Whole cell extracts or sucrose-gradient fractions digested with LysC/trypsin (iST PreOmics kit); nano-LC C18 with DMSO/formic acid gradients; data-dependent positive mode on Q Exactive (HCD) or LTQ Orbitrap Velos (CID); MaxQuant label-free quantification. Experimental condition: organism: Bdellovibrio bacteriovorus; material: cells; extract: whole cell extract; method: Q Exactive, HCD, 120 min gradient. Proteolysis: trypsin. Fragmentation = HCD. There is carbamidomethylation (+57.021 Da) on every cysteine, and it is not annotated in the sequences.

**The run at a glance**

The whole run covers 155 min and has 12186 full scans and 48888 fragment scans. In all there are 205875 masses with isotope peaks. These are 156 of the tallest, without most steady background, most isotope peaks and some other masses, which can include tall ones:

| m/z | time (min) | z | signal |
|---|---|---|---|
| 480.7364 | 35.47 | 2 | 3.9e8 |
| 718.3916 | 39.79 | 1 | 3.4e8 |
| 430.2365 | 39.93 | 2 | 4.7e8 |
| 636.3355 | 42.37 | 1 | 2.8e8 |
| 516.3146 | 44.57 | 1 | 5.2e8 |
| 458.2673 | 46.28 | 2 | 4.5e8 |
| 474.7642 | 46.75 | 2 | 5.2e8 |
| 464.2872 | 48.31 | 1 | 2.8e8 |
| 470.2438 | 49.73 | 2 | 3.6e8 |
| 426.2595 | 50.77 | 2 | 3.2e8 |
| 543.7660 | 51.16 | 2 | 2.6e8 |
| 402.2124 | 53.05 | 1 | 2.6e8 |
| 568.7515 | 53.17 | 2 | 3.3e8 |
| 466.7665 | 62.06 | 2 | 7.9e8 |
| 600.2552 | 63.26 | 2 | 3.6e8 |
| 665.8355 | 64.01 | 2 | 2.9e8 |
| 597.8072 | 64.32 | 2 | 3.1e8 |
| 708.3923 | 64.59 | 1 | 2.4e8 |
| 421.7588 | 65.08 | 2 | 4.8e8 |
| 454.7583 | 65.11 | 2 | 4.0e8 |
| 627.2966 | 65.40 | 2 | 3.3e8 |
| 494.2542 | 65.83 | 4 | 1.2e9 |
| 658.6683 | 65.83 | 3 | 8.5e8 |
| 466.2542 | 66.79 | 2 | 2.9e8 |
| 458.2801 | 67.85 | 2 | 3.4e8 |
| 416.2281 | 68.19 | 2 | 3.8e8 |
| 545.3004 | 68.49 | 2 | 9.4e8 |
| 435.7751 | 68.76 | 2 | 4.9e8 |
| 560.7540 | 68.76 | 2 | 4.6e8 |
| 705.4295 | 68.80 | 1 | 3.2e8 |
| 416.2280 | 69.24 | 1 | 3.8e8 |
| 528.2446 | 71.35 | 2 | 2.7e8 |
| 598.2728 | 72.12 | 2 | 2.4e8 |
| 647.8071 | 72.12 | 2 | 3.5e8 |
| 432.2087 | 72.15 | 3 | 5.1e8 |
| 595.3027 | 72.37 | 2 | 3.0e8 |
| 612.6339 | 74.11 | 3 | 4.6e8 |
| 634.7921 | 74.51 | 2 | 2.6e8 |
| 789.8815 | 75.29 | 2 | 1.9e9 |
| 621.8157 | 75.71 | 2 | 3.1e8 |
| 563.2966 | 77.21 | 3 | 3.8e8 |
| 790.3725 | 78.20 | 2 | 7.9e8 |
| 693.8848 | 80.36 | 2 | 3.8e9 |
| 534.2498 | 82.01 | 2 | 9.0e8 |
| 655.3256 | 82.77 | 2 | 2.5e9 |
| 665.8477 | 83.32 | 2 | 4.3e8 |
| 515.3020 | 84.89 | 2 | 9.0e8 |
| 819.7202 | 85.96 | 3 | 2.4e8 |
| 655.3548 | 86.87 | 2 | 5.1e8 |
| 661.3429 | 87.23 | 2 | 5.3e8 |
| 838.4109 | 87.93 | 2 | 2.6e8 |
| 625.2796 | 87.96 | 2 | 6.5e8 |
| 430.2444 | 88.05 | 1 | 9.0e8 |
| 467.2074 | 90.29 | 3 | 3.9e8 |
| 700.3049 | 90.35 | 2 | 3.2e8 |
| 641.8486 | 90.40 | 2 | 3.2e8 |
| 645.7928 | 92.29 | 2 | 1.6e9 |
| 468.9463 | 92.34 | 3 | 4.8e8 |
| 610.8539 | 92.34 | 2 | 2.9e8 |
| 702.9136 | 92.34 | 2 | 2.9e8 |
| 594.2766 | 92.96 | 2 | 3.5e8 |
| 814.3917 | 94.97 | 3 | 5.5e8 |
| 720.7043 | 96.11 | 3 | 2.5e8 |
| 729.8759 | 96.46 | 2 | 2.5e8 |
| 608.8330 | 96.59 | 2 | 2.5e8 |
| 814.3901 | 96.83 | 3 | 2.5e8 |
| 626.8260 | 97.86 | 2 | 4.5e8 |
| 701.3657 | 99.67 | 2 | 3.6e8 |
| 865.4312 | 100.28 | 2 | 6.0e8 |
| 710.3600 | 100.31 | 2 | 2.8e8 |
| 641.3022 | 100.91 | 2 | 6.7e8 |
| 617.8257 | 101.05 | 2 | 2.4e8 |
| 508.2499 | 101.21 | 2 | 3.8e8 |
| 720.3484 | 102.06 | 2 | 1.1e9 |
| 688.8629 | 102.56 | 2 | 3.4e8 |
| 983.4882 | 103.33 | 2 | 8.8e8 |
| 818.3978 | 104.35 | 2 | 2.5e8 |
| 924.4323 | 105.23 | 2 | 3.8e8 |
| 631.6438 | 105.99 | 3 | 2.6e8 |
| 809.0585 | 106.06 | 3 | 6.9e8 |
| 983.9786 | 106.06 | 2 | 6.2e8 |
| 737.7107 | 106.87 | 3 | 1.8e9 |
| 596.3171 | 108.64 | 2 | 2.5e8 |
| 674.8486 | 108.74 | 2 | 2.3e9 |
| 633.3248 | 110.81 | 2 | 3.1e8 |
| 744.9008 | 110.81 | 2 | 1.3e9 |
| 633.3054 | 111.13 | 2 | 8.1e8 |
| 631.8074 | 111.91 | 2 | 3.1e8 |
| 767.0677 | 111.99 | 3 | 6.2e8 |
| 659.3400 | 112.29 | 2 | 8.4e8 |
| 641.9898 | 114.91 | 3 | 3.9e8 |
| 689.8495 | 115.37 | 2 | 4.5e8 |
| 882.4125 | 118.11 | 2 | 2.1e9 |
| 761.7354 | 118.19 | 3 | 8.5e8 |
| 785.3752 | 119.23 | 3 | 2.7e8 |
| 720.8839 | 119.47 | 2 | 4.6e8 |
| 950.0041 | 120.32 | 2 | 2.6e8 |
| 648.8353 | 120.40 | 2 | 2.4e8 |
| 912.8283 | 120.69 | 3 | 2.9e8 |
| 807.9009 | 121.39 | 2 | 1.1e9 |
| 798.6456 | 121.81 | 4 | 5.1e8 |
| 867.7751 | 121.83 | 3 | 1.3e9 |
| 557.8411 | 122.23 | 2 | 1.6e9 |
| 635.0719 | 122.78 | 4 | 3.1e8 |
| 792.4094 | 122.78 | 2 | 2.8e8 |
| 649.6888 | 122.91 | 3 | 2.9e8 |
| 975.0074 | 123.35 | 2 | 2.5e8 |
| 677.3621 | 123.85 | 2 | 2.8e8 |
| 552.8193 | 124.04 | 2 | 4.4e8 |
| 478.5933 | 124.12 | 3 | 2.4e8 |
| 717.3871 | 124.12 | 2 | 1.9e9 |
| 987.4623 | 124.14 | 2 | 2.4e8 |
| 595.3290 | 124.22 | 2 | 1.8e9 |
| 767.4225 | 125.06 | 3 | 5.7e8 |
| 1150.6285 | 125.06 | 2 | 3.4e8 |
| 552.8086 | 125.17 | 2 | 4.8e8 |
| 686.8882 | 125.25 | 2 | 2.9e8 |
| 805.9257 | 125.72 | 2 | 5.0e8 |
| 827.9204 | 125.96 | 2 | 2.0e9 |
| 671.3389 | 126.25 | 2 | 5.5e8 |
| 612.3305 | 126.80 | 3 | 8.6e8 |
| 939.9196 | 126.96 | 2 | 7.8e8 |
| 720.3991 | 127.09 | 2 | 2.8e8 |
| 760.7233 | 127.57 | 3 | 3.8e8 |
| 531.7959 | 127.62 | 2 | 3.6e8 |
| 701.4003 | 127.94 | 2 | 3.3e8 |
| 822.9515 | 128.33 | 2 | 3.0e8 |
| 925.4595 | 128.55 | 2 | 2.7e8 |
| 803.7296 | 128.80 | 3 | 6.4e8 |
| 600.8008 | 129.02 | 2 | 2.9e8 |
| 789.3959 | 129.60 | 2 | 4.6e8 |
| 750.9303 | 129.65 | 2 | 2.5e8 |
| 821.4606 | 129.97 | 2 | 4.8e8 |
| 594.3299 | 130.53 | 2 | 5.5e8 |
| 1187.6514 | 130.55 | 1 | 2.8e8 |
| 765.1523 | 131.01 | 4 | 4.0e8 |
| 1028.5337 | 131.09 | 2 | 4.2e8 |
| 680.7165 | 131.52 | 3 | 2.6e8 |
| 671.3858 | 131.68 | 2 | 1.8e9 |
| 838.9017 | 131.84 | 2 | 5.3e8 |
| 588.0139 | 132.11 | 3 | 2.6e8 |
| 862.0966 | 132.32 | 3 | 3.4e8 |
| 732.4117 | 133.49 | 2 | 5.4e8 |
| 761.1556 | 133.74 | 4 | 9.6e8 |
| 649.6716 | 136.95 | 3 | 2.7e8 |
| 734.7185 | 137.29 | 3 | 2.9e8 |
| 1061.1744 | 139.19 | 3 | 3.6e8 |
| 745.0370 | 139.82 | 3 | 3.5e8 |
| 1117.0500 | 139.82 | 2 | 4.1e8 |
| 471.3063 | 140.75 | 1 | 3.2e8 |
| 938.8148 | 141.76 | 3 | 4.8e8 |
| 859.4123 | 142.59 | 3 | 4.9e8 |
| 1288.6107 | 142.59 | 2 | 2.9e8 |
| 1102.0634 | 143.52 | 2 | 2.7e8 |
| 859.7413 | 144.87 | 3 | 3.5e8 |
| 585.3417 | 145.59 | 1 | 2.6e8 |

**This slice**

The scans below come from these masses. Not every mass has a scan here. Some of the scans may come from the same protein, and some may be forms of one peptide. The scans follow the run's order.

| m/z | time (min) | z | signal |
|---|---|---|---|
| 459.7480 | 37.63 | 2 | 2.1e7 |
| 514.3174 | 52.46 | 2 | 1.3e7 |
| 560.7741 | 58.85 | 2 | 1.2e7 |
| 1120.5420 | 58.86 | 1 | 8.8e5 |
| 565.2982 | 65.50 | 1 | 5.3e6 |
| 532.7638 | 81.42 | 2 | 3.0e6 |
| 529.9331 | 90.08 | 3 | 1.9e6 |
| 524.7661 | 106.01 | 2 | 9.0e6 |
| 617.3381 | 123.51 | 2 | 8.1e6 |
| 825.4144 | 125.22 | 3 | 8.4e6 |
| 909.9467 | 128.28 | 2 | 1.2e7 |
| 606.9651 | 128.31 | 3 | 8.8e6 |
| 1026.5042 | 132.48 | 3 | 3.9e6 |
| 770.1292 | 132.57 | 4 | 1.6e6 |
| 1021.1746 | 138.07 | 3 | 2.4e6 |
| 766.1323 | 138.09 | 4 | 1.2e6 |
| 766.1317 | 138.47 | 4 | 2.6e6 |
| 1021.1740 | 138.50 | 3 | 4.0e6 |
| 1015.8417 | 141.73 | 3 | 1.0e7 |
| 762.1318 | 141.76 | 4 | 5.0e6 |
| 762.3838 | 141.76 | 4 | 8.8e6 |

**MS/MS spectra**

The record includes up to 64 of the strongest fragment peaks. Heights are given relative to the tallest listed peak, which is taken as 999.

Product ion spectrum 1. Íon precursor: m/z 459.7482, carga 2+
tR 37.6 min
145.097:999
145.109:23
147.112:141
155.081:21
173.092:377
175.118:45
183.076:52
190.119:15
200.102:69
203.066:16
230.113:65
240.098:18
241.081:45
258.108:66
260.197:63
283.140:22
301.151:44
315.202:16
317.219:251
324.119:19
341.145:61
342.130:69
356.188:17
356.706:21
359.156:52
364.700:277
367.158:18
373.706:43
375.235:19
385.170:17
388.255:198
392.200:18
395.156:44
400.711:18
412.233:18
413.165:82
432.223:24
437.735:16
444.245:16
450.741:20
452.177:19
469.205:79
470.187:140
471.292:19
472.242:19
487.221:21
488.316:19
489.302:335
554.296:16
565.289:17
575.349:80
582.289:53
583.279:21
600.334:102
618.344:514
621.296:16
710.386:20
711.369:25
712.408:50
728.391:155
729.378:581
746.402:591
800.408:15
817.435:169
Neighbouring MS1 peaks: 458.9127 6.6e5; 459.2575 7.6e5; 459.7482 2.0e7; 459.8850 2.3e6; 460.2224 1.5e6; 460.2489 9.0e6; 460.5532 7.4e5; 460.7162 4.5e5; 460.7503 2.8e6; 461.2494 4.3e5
Peak identities: 145.10: a2+, 147.11: y1+, 155.08: b2-H2O+, 173.09: b2+, 200.10: int. AQ, 230.11: int. TAG, 240.10: int. QE-H2O, 258.11: int. QE, 260.20: y2+, 283.14: b3-H2O+, 301.15: b3+, 317.22: y3+, 341.15: int. QET-H2O, 359.16: int. QET, 364.70: y7-H2O++, 373.71: y7++, 388.26: y4+, 400.71: y8-NH3++, 413.17: b4-NH3+, 450.74: prec-H2O++, 471.29: y5-H2O+, 489.30: y5+, 600.33: y6-H2O+, 618.34: y6+, 728.39: y7-H2O+, 729.38: y7-NH3+, 746.40: y7+, 800.41: y8-NH3+, 817.44: y8+
Putative peptide: TAQETAGLK
Confidence in the match: confident

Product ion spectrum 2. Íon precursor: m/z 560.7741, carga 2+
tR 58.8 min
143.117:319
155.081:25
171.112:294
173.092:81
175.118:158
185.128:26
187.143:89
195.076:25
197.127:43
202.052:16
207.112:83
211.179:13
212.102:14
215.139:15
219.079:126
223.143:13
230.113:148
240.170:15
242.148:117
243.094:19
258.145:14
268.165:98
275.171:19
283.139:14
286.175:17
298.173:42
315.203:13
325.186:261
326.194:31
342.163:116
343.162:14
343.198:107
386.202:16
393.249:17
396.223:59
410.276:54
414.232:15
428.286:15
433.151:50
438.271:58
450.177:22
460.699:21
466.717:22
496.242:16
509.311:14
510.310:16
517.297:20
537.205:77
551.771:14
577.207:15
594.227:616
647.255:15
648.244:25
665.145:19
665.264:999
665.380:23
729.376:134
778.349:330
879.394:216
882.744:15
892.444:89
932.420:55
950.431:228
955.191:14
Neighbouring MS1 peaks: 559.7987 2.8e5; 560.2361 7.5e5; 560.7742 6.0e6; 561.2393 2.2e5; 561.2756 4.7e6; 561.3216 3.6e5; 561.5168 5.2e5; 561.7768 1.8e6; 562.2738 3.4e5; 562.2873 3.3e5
Peak identities: 143.12: a2+, 155.08: int. AT-H2O, 171.11: b2+, 173.09: int. AT, 175.12: y1+, 185.13: int. IA, 187.14: int. TI-CO, 197.13: int. TI-H2O, 215.14: int. TI, 242.15: b3+, 268.17: int. IAT-H2O, 286.18: int. IAT, 315.20: a4+, 325.19: b4-H2O+, 343.20: b4+, 433.15: y3-NH3+, 438.27: b5-H2O+, 450.18: y3+, 466.72: y9-H2O++, 509.31: b6-H2O+, 537.21: y4+, 551.77: prec-H2O++, 577.21: y5-NH3+, 594.23: y5+, 647.26: y6-H2O+, 648.24: y6-NH3+, 665.26: y6+, 778.35: y7+, 879.39: y8+, 932.42: y9-H2O+, 950.43: y9+
Putative peptide: GIATIAGSCDR
Confidence in the match: confident

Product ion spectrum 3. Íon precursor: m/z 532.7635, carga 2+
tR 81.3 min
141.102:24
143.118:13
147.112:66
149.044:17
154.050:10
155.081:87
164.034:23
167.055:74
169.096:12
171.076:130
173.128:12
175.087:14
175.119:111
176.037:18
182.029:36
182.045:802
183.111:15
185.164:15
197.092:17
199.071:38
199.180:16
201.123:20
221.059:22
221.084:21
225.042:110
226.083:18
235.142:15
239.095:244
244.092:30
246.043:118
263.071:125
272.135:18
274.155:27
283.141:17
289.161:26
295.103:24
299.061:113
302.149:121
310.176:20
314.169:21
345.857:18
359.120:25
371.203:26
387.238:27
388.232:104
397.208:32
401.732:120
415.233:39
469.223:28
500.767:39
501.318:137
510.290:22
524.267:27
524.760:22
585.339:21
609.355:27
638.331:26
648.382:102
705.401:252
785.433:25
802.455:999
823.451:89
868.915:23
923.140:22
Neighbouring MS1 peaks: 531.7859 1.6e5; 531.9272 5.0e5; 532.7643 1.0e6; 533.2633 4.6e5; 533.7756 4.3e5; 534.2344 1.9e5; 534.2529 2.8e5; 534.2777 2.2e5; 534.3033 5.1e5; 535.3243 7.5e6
Peak identities: 155.08: int. PG, 175.12: y1+, 199.07: b2-CH4SO+, 263.07: b2+, 272.14: y2-NH3+, 289.16: y2+, 302.15: int. PGF, 371.20: y3-NH3+, 388.23: y3+, 401.73: y7++, 415.23: int. PGFI, 500.77: prec-CH4SO++, 501.32: y4+, 648.38: y5+, 705.40: y6+, 785.43: y7-NH3+, 802.46: y7+
Putative peptide: DM[+15.9949]PGFIVNR
Confidence in the match: confident

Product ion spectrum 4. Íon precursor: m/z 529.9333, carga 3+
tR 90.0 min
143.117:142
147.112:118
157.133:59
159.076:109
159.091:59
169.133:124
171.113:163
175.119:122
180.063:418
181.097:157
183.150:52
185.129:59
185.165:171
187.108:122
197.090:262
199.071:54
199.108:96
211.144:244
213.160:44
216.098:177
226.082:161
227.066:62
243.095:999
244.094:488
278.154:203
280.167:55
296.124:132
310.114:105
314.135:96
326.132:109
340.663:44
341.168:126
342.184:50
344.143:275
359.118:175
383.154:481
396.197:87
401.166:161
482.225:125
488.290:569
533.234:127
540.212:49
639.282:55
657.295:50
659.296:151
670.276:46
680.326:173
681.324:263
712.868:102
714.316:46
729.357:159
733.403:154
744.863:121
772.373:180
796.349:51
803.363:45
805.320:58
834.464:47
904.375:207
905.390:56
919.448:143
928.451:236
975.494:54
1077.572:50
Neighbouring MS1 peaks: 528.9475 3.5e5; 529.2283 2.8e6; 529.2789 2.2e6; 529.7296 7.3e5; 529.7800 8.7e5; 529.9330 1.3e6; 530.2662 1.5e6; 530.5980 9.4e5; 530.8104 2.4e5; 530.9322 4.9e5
Peak identities: 143.12: a2+, 147.11: y1+, 171.11: b2+, 278.15: y2+, 488.29: y4+, 659.30: b6+, 744.86: y13++, 904.38: b8+
Putative peptide: VAGM[+15.9949]HFMNPVPLMK
Confidence in the match: probable
Alternatives: VAGMHFM[+15.9949]NPVPLMK (unlikely)
The site of the modification is ambiguous.

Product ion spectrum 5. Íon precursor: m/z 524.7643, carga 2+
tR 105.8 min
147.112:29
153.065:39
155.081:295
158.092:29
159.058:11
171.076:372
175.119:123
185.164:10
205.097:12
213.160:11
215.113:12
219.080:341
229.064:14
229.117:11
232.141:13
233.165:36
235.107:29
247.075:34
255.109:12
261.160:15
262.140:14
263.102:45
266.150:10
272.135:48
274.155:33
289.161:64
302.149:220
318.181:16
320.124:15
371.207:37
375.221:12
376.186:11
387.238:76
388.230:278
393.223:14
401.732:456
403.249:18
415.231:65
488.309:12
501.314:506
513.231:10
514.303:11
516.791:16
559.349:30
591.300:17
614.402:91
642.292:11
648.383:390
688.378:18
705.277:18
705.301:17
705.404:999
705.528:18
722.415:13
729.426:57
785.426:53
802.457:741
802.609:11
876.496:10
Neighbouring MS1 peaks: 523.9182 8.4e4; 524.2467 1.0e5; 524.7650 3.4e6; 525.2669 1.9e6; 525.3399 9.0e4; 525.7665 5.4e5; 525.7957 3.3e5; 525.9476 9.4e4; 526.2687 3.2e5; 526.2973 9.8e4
Relative to scan 3, this peptide measures about 16.00 Da lighter. Shared peaks include that scan's y1+, y2+, y3+, y4+, y5+, y6+, y7+ and y7++. Moved by the same mass: that scan's b2+ to 247.08.
Peak identities: 155.08: int. PG, 158.09: y1-NH3+, 175.12: y1+, 185.16: int. IV-CO, 205.10: int. GF, 213.16: int. IV, 219.08: a2+, 229.06: b2-H2O+, 233.17: int. FI-CO, 247.08: b2+, 261.16: int. FI, 272.14: y2-NH3+, 289.16: y2+, 302.15: int. PGF, 318.18: int. GFI, 371.21: y3-NH3+, 388.23: y3+, 393.22: y7-NH3++, 401.73: y7++, 415.23: int. PGFI, 501.31: y4+, 514.30: int. PGFIV, 648.38: y5+, 688.38: y6-NH3+, 705.40: y6+, 785.43: y7-NH3+, 802.46: y7+
Putative peptide: DMPGFIVNR
Confidence in the match: confident
Probably co-isolated: GDFDLVAVGR [z=2] - 232.14: y2+, 320.12: b3+, 614.40: y6+, 729.43: y7+, 876.50: y8+

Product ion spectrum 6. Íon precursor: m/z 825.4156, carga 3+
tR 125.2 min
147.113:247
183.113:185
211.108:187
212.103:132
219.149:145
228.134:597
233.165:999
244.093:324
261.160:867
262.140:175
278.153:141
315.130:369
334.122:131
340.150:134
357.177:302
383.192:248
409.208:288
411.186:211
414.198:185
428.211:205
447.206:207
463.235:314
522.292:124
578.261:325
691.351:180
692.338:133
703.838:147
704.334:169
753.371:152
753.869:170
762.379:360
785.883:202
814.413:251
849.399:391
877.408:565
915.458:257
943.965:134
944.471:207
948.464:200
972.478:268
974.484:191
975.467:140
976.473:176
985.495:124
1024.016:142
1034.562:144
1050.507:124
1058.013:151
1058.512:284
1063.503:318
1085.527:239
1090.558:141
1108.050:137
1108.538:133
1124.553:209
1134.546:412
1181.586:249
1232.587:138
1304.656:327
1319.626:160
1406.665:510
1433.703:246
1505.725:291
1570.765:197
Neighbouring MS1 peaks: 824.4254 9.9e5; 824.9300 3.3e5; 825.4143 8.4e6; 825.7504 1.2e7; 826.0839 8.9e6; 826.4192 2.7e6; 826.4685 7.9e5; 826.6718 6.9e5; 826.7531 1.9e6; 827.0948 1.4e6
Peak identities: 147.11: y1+, 211.11: b2-NH3+, 228.13: b2+, 278.15: y2+, 315.13: int. NEA, 340.15: b3-NH3+, 357.18: b3+, 411.19: b4-NH3+, 414.20: int. NEAV, 428.21: b4+, 463.24: y4+, 578.26: y5+, 691.35: y6+, 762.38: y7+, 785.88: y15++, 877.41: y8+, 974.48: y18++, 976.47: y9+, 1024.02: y19++, 1050.51: y20-H2O++, 1063.50: y10+, 1134.55: y11+, 1304.66: y13+, 1433.70: y14+, 1570.77: y15+
Putative peptide: INEAVYTLHEGIASVDAIDNAMK
Confidence in the match: confident

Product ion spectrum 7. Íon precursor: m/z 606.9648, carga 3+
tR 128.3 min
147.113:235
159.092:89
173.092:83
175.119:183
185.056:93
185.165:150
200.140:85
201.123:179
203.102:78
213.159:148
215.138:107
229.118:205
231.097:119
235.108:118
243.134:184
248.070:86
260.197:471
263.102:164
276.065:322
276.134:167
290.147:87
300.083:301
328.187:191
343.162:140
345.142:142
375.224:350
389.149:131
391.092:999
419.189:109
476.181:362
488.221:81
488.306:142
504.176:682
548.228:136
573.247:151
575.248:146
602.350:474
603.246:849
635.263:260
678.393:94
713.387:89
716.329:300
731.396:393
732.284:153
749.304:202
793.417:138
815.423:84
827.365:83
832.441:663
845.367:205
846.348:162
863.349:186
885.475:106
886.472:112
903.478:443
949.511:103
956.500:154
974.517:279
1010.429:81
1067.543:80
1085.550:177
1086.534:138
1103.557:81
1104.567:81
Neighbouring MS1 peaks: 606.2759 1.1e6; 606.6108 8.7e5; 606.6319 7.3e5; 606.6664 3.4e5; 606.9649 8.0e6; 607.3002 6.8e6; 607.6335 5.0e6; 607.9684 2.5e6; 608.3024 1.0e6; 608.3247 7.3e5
Peak identities: 147.11: y1+, 173.09: int. AT, 185.17: int. IV-CO, 201.12: int. DI-CO, 203.10: int. TE-CO, 213.16: int. IV, 215.14: int. IE-CO, 229.12: int. DI, 231.10: int. TE, 243.13: int. IE, 248.07: a2+, 260.20: y2+, 276.07: b2+, 328.19: int. DIV, 343.16: int. NID, 345.14: int. TEN, 375.22: y3+, 389.15: int. CDI, 391.09: b3+, 476.18: a4+, 488.22: int. CDIV, 488.31: y4+, 504.18: b4+, 575.25: a5+, 602.35: y5+, 603.25: b5+, 713.39: y6-H2O+, 716.33: b6+, 731.40: y6+, 827.37: b7-H2O+, 832.44: y7+, 845.37: b7+, 885.48: y8-H2O+, 886.47: y8-H2O+ 13C, 903.48: y8+, 956.50: y9-H2O+, 974.52: y9+, 1085.55: y10-H2O+, 1086.53: y10-NH3+, 1103.56: y10+, 1104.57: y10+ 13C
Putative peptide: DCDIVIEAATENIDLK
Confidence in the match: confident
Probably co-isolated: FDFQVGLFNNSEEDR [z=3] - 175.12: y1+, 263.10: b2+, 290.15: y2+, 419.19: y3+, 548.23: y4+, 635.26: y5+, 749.30: y6+, 863.35: y7+

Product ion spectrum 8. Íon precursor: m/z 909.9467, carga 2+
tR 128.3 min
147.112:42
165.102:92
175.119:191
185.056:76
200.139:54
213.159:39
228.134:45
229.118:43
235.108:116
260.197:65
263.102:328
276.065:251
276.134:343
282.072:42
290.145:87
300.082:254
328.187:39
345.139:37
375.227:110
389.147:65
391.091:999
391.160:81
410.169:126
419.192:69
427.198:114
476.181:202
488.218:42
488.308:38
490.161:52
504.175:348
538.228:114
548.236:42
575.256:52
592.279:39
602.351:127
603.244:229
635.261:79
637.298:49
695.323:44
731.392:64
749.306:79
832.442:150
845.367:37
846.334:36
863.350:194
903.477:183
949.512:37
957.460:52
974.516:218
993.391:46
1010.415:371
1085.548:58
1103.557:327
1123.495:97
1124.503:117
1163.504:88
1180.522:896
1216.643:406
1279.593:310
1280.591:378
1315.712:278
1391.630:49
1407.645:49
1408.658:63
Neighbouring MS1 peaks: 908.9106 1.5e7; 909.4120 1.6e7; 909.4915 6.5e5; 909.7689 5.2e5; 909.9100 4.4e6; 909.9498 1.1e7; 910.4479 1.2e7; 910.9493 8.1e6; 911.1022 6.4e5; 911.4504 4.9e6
The same neutral mass as scan 7, in a different charge state and at about the same time. Shared peaks include scan 7's y3+, y4+, y5+, y6+, y7+, y8+, y9+ and y10+.
Peak identities: 147.11: y1+, 200.14: int. NI-CO, 213.16: int. IV, 228.13: int. NI, 229.12: int. DI, 260.20: y2+, 276.07: b2+, 328.19: int. DIV, 345.14: int. TEN, 375.23: y3+, 389.15: int. CDI, 391.09: b3+, 476.18: a4+, 488.22: int. CDIV, 488.31: y4+, 504.18: b4+, 602.35: y5+, 603.24: b5+, 731.39: y6+, 832.44: y7+, 845.37: b7+, 903.48: y8+, 974.52: y9+, 1085.55: y10-H2O+, 1103.56: y10+, 1216.64: y11+, 1315.71: y12+
Putative peptide: DCDIVIEAATENIDLK
Confidence in the match: confident
Probably co-isolated: FDFQVGLFNNSEEDR [z=2] - 175.12: y1+, 263.10: b2+, 290.15: y2+, 410.17: b3+, 538.23: b4+, 635.26: y5+, 637.30: b5+, 749.31: y6+, 863.35: y7+, 1010.42: y8+, 1123.50: y9+, 1180.52: y10+, 1279.59: y11+, 1407.65: y12+

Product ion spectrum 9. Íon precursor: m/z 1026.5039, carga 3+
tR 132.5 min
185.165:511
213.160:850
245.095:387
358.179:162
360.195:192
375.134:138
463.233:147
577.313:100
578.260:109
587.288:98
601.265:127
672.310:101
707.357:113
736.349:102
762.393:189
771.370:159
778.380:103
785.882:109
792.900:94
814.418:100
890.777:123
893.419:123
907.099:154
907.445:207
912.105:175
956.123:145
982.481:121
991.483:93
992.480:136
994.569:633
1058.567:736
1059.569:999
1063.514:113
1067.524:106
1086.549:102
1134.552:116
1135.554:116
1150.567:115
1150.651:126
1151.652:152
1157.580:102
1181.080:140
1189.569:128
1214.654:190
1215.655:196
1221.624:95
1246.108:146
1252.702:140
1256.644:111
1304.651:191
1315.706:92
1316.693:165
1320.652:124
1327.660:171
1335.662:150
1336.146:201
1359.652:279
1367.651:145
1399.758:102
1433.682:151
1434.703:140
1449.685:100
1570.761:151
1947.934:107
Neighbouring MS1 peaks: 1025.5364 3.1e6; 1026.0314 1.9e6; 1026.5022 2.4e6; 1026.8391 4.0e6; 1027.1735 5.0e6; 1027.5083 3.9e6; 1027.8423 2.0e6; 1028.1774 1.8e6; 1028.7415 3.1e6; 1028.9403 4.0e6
Compared with scan 6, this peptide measures about 603.26 Da heavier. Shared peaks include that scan's y5+, y7+, y10+, y11+, y13+, y14+, y15+ and y15++.
Peak identities: 185.17: a2+, 213.16: b2+, 358.18: int. LM[+15.9949]P, 360.20: b3+, 463.23: y4+, 578.26: y5+, 601.27: int. PM[+15.9949]INE, 762.39: y7+, 785.88: y15++, 907.45: b16-NH3++, 1063.51: y10+, 1134.55: y11+, 1135.55: y11+ 13C, 1181.08: y22++, 1304.65: y13+, 1327.66: y25-CH4SO++, 1359.65: y25++, 1433.68: y14+, 1570.76: y15+, 1947.93: y18+
Putative peptide: VLM[+15.9949]PM[+15.9949]INEAVYTLHEGIASVDAIDNAMK
Confidence in the match: probable
Probably co-isolated: VLMQDFTGVPAVVDLAAM[+15.9949]R [z=2] - 577.31: y5+, 587.29: b5+, 1058.57: y10+, 1214.65: y12+, 1315.71: y13+

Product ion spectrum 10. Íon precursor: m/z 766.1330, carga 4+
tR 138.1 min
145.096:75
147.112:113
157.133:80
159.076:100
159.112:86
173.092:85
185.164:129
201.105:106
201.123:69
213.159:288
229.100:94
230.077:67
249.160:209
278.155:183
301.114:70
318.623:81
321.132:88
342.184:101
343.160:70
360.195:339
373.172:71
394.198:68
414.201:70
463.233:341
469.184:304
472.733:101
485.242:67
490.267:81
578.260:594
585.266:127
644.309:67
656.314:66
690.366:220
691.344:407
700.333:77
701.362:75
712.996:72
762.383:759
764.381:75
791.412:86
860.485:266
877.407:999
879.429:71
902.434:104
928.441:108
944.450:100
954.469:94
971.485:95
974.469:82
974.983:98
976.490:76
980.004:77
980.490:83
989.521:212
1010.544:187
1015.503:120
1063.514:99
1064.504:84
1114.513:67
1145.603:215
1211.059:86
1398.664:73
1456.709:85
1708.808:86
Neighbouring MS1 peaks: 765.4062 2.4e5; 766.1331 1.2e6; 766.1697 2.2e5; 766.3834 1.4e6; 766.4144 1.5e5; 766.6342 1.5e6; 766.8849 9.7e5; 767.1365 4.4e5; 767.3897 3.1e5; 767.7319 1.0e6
Relative to scan 9, the neutral mass is about 15.99 Da lighter. Recurring here: scan 9's b2+, b3+, y4+, y5+, y7+ and y10+.
Peak identities: 147.11: y1+, 159.08: int. AS, 185.16: a2+, 201.11: int. PM-CO, 213.16: b2+, 229.10: int. PM, 230.08: int. DN, 278.16: y2+, 301.11: int. DNA, 342.18: b3-H2O+, 343.16: int. IDN, 360.20: b3+, 373.17: int. ASVD, 414.20: int. NEAV, 463.23: y4+, 578.26: y5+, 585.27: int. PMINE, 644.31: y13-NH3++, 691.34: y6+, 701.36: b6+, 762.38: y7+, 877.41: y8+, 879.43: b15++, 944.45: b8+, 974.47: y18++, 976.49: y9+, 1015.50: b9+, 1063.51: y10+
Putative peptide: VLM[+15.9949]PMINEAVYTLHEGIASVDAIDNAMK
Confidence in the match: confident

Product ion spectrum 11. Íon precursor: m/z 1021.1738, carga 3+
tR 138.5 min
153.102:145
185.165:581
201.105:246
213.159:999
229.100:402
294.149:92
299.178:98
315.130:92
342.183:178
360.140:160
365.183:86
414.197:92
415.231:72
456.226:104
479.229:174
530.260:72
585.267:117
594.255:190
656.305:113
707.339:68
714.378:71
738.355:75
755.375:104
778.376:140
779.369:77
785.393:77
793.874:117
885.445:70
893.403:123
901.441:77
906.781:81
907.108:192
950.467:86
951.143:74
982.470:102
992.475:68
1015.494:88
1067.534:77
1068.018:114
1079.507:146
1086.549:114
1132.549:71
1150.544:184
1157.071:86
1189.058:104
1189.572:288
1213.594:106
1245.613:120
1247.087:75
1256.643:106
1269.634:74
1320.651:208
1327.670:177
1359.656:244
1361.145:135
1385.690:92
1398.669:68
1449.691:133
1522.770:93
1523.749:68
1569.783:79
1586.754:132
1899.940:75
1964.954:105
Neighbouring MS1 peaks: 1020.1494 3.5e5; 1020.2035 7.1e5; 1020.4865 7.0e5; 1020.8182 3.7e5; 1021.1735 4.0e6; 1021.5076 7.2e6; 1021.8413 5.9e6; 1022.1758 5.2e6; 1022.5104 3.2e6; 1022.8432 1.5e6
Peak identities: 185.17: a2+, 201.11: int. MP-CO, 213.16: b2+, 229.10: int. MP, 294.15: y2+, 315.13: int. NEA, 342.18: int. LMP, 360.14: int. MPM, 365.18: y3+, 414.20: int. NEAV, 415.23: y4-CH4SO+, 456.23: int. PMIN, 479.23: y4+, 530.26: y5-CH4SO+, 585.27: int. PMINE, 594.26: y5+, 656.31: int. PMINEA, 707.34: y6+, 714.38: y7-CH4SO+, 778.38: y7+, 793.87: y15++, 893.40: y8+, 906.78: y25+++, 907.11: y25+++ 13C, 982.47: y18++, 992.48: y9+, 1015.49: prec-NH3+++, 1067.53: y20++, 1079.51: y10+, 1086.55: y11-CH4SO+, 1150.54: y11+, 1157.07: y22-CH4SO++, 1189.06: y22++, 1245.61: y23++, 1256.64: y13-CH4SO+, 1320.65: y13+, 1359.66: y25++, 1385.69: y14-CH4SO+, 1449.69: y14+, 1586.75: y15+, 1899.94: y18-CH4SO+
Putative peptide: VLMPMINEAVYTLHEGIASVDAIDNAM[+15.9949]K
Confidence in the match: confident

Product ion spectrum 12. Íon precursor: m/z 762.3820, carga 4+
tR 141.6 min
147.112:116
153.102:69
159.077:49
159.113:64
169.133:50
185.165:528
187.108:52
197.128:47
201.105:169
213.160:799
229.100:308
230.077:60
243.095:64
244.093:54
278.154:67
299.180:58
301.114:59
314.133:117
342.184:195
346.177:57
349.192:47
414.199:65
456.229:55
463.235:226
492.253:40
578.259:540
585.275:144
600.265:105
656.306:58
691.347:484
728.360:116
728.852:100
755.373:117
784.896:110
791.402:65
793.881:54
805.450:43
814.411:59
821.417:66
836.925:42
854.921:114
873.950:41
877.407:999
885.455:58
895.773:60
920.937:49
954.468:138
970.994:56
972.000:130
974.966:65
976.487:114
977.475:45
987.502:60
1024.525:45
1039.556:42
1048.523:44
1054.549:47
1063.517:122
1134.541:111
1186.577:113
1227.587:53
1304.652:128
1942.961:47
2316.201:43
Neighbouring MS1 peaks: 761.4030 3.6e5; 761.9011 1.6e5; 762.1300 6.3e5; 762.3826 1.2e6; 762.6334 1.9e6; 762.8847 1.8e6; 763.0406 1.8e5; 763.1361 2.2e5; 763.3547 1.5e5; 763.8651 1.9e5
Peak identities: 147.11: y1+, 159.08: int. AS, 159.11: int. SV-CO, 185.17: a2+, 187.11: int. SV, 201.11: int. MP-CO, 213.16: b2+, 229.10: int. MP, 230.08: int. DN, 244.09: int. NE, 278.15: y2+, 301.11: int. DNA, 342.18: int. LMP, 346.18: y6++, 349.19: y3+, 414.20: int. NEAV, 456.23: int. PMIN, 463.24: y4+, 578.26: y5+, 585.28: int. PMINE, 656.31: int. PMINEA, 691.35: y6+, 877.41: y8+, 976.49: y9+, 1063.52: y10+, 1134.54: y11+, 1304.65: y13+
Putative peptide: VLMPMINEAVYTLHEGIASVDAIDNAMK with an M+1 precursor
Confidence in the match: likely
Alternatives: VLMPMIN[+0.9840]EAVYTLHEGIASVDAIDNAMK (unlikely)
A deamidated peptide is hard to tell from a heavier isotope of the unmodified one.

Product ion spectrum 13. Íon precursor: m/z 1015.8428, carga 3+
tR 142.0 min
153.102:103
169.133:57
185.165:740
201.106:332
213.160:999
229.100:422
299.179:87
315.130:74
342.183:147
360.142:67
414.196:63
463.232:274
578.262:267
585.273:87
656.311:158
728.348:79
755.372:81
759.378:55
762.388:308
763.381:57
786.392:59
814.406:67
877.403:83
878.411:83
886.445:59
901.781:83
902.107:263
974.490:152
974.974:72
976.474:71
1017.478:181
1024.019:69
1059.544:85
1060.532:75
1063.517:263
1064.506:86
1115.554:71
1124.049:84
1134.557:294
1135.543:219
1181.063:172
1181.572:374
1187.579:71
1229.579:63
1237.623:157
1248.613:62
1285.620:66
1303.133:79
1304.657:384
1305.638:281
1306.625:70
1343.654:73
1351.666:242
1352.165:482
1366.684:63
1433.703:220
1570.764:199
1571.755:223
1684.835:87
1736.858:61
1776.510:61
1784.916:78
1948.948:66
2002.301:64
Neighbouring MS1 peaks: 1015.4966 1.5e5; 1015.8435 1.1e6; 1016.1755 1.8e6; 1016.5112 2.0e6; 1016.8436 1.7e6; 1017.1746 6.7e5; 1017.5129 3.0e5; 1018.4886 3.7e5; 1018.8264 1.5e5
Relative to scan 11, this peptide measures about 15.99 Da lighter. Shared peaks include scan 11's b2+. Shifted by that mass: scan 11's y4+ to 463.23, y5+ to 578.26, y7+ to 762.39, y8+ to 877.40, y9+ to 976.47.
Peak identities: 185.17: a2+, 201.11: int. MP-CO, 213.16: b2+, 229.10: int. MP, 315.13: int. NEA, 360.14: int. MPM, 463.23: y4+, 578.26: y5+, 585.27: int. PMINE, 656.31: int. PMINEA, 762.39: y7+, 877.40: y8+, 878.41: y8+ 13C, 974.49: y18++, 976.47: y9+, 1024.02: y19++, 1059.54: y20++, 1063.52: y10+, 1115.55: y21-NH3++, 1124.05: y21++, 1134.56: y11+, 1181.06: y22++, 1181.57: y22++ 13C, 1237.62: y23++, 1303.13: y24++, 1304.66: y13+, 1351.67: y25++, 1352.17: y25++ 13C, 1433.70: y14+, 1570.76: y15+, 1571.76: y15+ 13C, 1784.92: y17+
Putative peptide: VLMPMINEAVYTLHEGIASVDAIDNAMK
Confidence in the match: confident

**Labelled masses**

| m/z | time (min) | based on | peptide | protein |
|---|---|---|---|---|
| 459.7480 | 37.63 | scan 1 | TAQETAGLK | 3-hydroxybutyryl-CoA dehydrogenase (Q6MM00) |
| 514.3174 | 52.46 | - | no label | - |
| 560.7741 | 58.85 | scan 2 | GIATIAGSCDR | 3-hydroxybutyryl-CoA dehydrogenase (Q6MM00) |
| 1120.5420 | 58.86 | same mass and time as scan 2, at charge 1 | GIATIAGSCDR | 3-hydroxybutyryl-CoA dehydrogenase (Q6MM00) |
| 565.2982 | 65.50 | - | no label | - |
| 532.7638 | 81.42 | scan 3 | DM[+15.9949]PGFIVNR | 3-hydroxybutyryl-CoA dehydrogenase (Q6MM00) |
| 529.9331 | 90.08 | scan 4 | VAGM[+15.9949]HFMNPVPLMK (site uncertain) | 3-hydroxybutyryl-CoA dehydrogenase (Q6MM00) |
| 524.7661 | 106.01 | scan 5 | DMPGFIVNR | 3-hydroxybutyryl-CoA dehydrogenase (Q6MM00) |
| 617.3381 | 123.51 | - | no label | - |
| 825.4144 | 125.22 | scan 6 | INEAVYTLHEGIASVDAIDNAMK | 3-hydroxybutyryl-CoA dehydrogenase (Q6MM00) |
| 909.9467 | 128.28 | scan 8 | DCDIVIEAATENIDLK | 3-hydroxybutyryl-CoA dehydrogenase (Q6MM00) |
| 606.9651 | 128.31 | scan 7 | DCDIVIEAATENIDLK | 3-hydroxybutyryl-CoA dehydrogenase (Q6MM00) |
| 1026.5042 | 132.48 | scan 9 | VLM[+15.9949]PM[+15.9949]INEAVYTLHEGIASVDAIDNAMK | 3-hydroxybutyryl-CoA dehydrogenase (Q6MM00) |
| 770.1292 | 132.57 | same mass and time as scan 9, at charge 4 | VLM[+15.9949]PM[+15.9949]INEAVYTLHEGIASVDAIDNAMK | 3-hydroxybutyryl-CoA dehydrogenase (Q6MM00) |
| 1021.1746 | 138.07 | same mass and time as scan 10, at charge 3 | VLM[+15.9949]PMINEAVYTLHEGIASVDAIDNAMK | 3-hydroxybutyryl-CoA dehydrogenase (Q6MM00) |
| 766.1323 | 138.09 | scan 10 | VLM[+15.9949]PMINEAVYTLHEGIASVDAIDNAMK | 3-hydroxybutyryl-CoA dehydrogenase (Q6MM00) |
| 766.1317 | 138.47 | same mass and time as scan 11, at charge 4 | VLMPMINEAVYTLHEGIASVDAIDNAM[+15.9949]K | 3-hydroxybutyryl-CoA dehydrogenase (Q6MM00) |
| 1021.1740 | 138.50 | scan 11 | VLMPMINEAVYTLHEGIASVDAIDNAM[+15.9949]K | 3-hydroxybutyryl-CoA dehydrogenase (Q6MM00) |
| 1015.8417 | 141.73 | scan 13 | VLMPMINEAVYTLHEGIASVDAIDNAMK | 3-hydroxybutyryl-CoA dehydrogenase (Q6MM00) |
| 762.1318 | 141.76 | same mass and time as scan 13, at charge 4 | VLMPMINEAVYTLHEGIASVDAIDNAMK | 3-hydroxybutyryl-CoA dehydrogenase (Q6MM00) |
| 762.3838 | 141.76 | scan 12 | VLMPMINEAVYTLHEGIASVDAIDNAMK with an M+1 precursor (uncertain) | 3-hydroxybutyryl-CoA dehydrogenase (Q6MM00) |

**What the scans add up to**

- Scans 1, 2, 3, 4, 5, 6, 7, 8, 9, 10, 11, 12 and 13: 7 peptides of 3-hydroxybutyryl-CoA dehydrogenase (Bd1850, Q6MM00). These scans cover residues 42-52, 73-97, 136-149 and 184-220 of its 286 residues.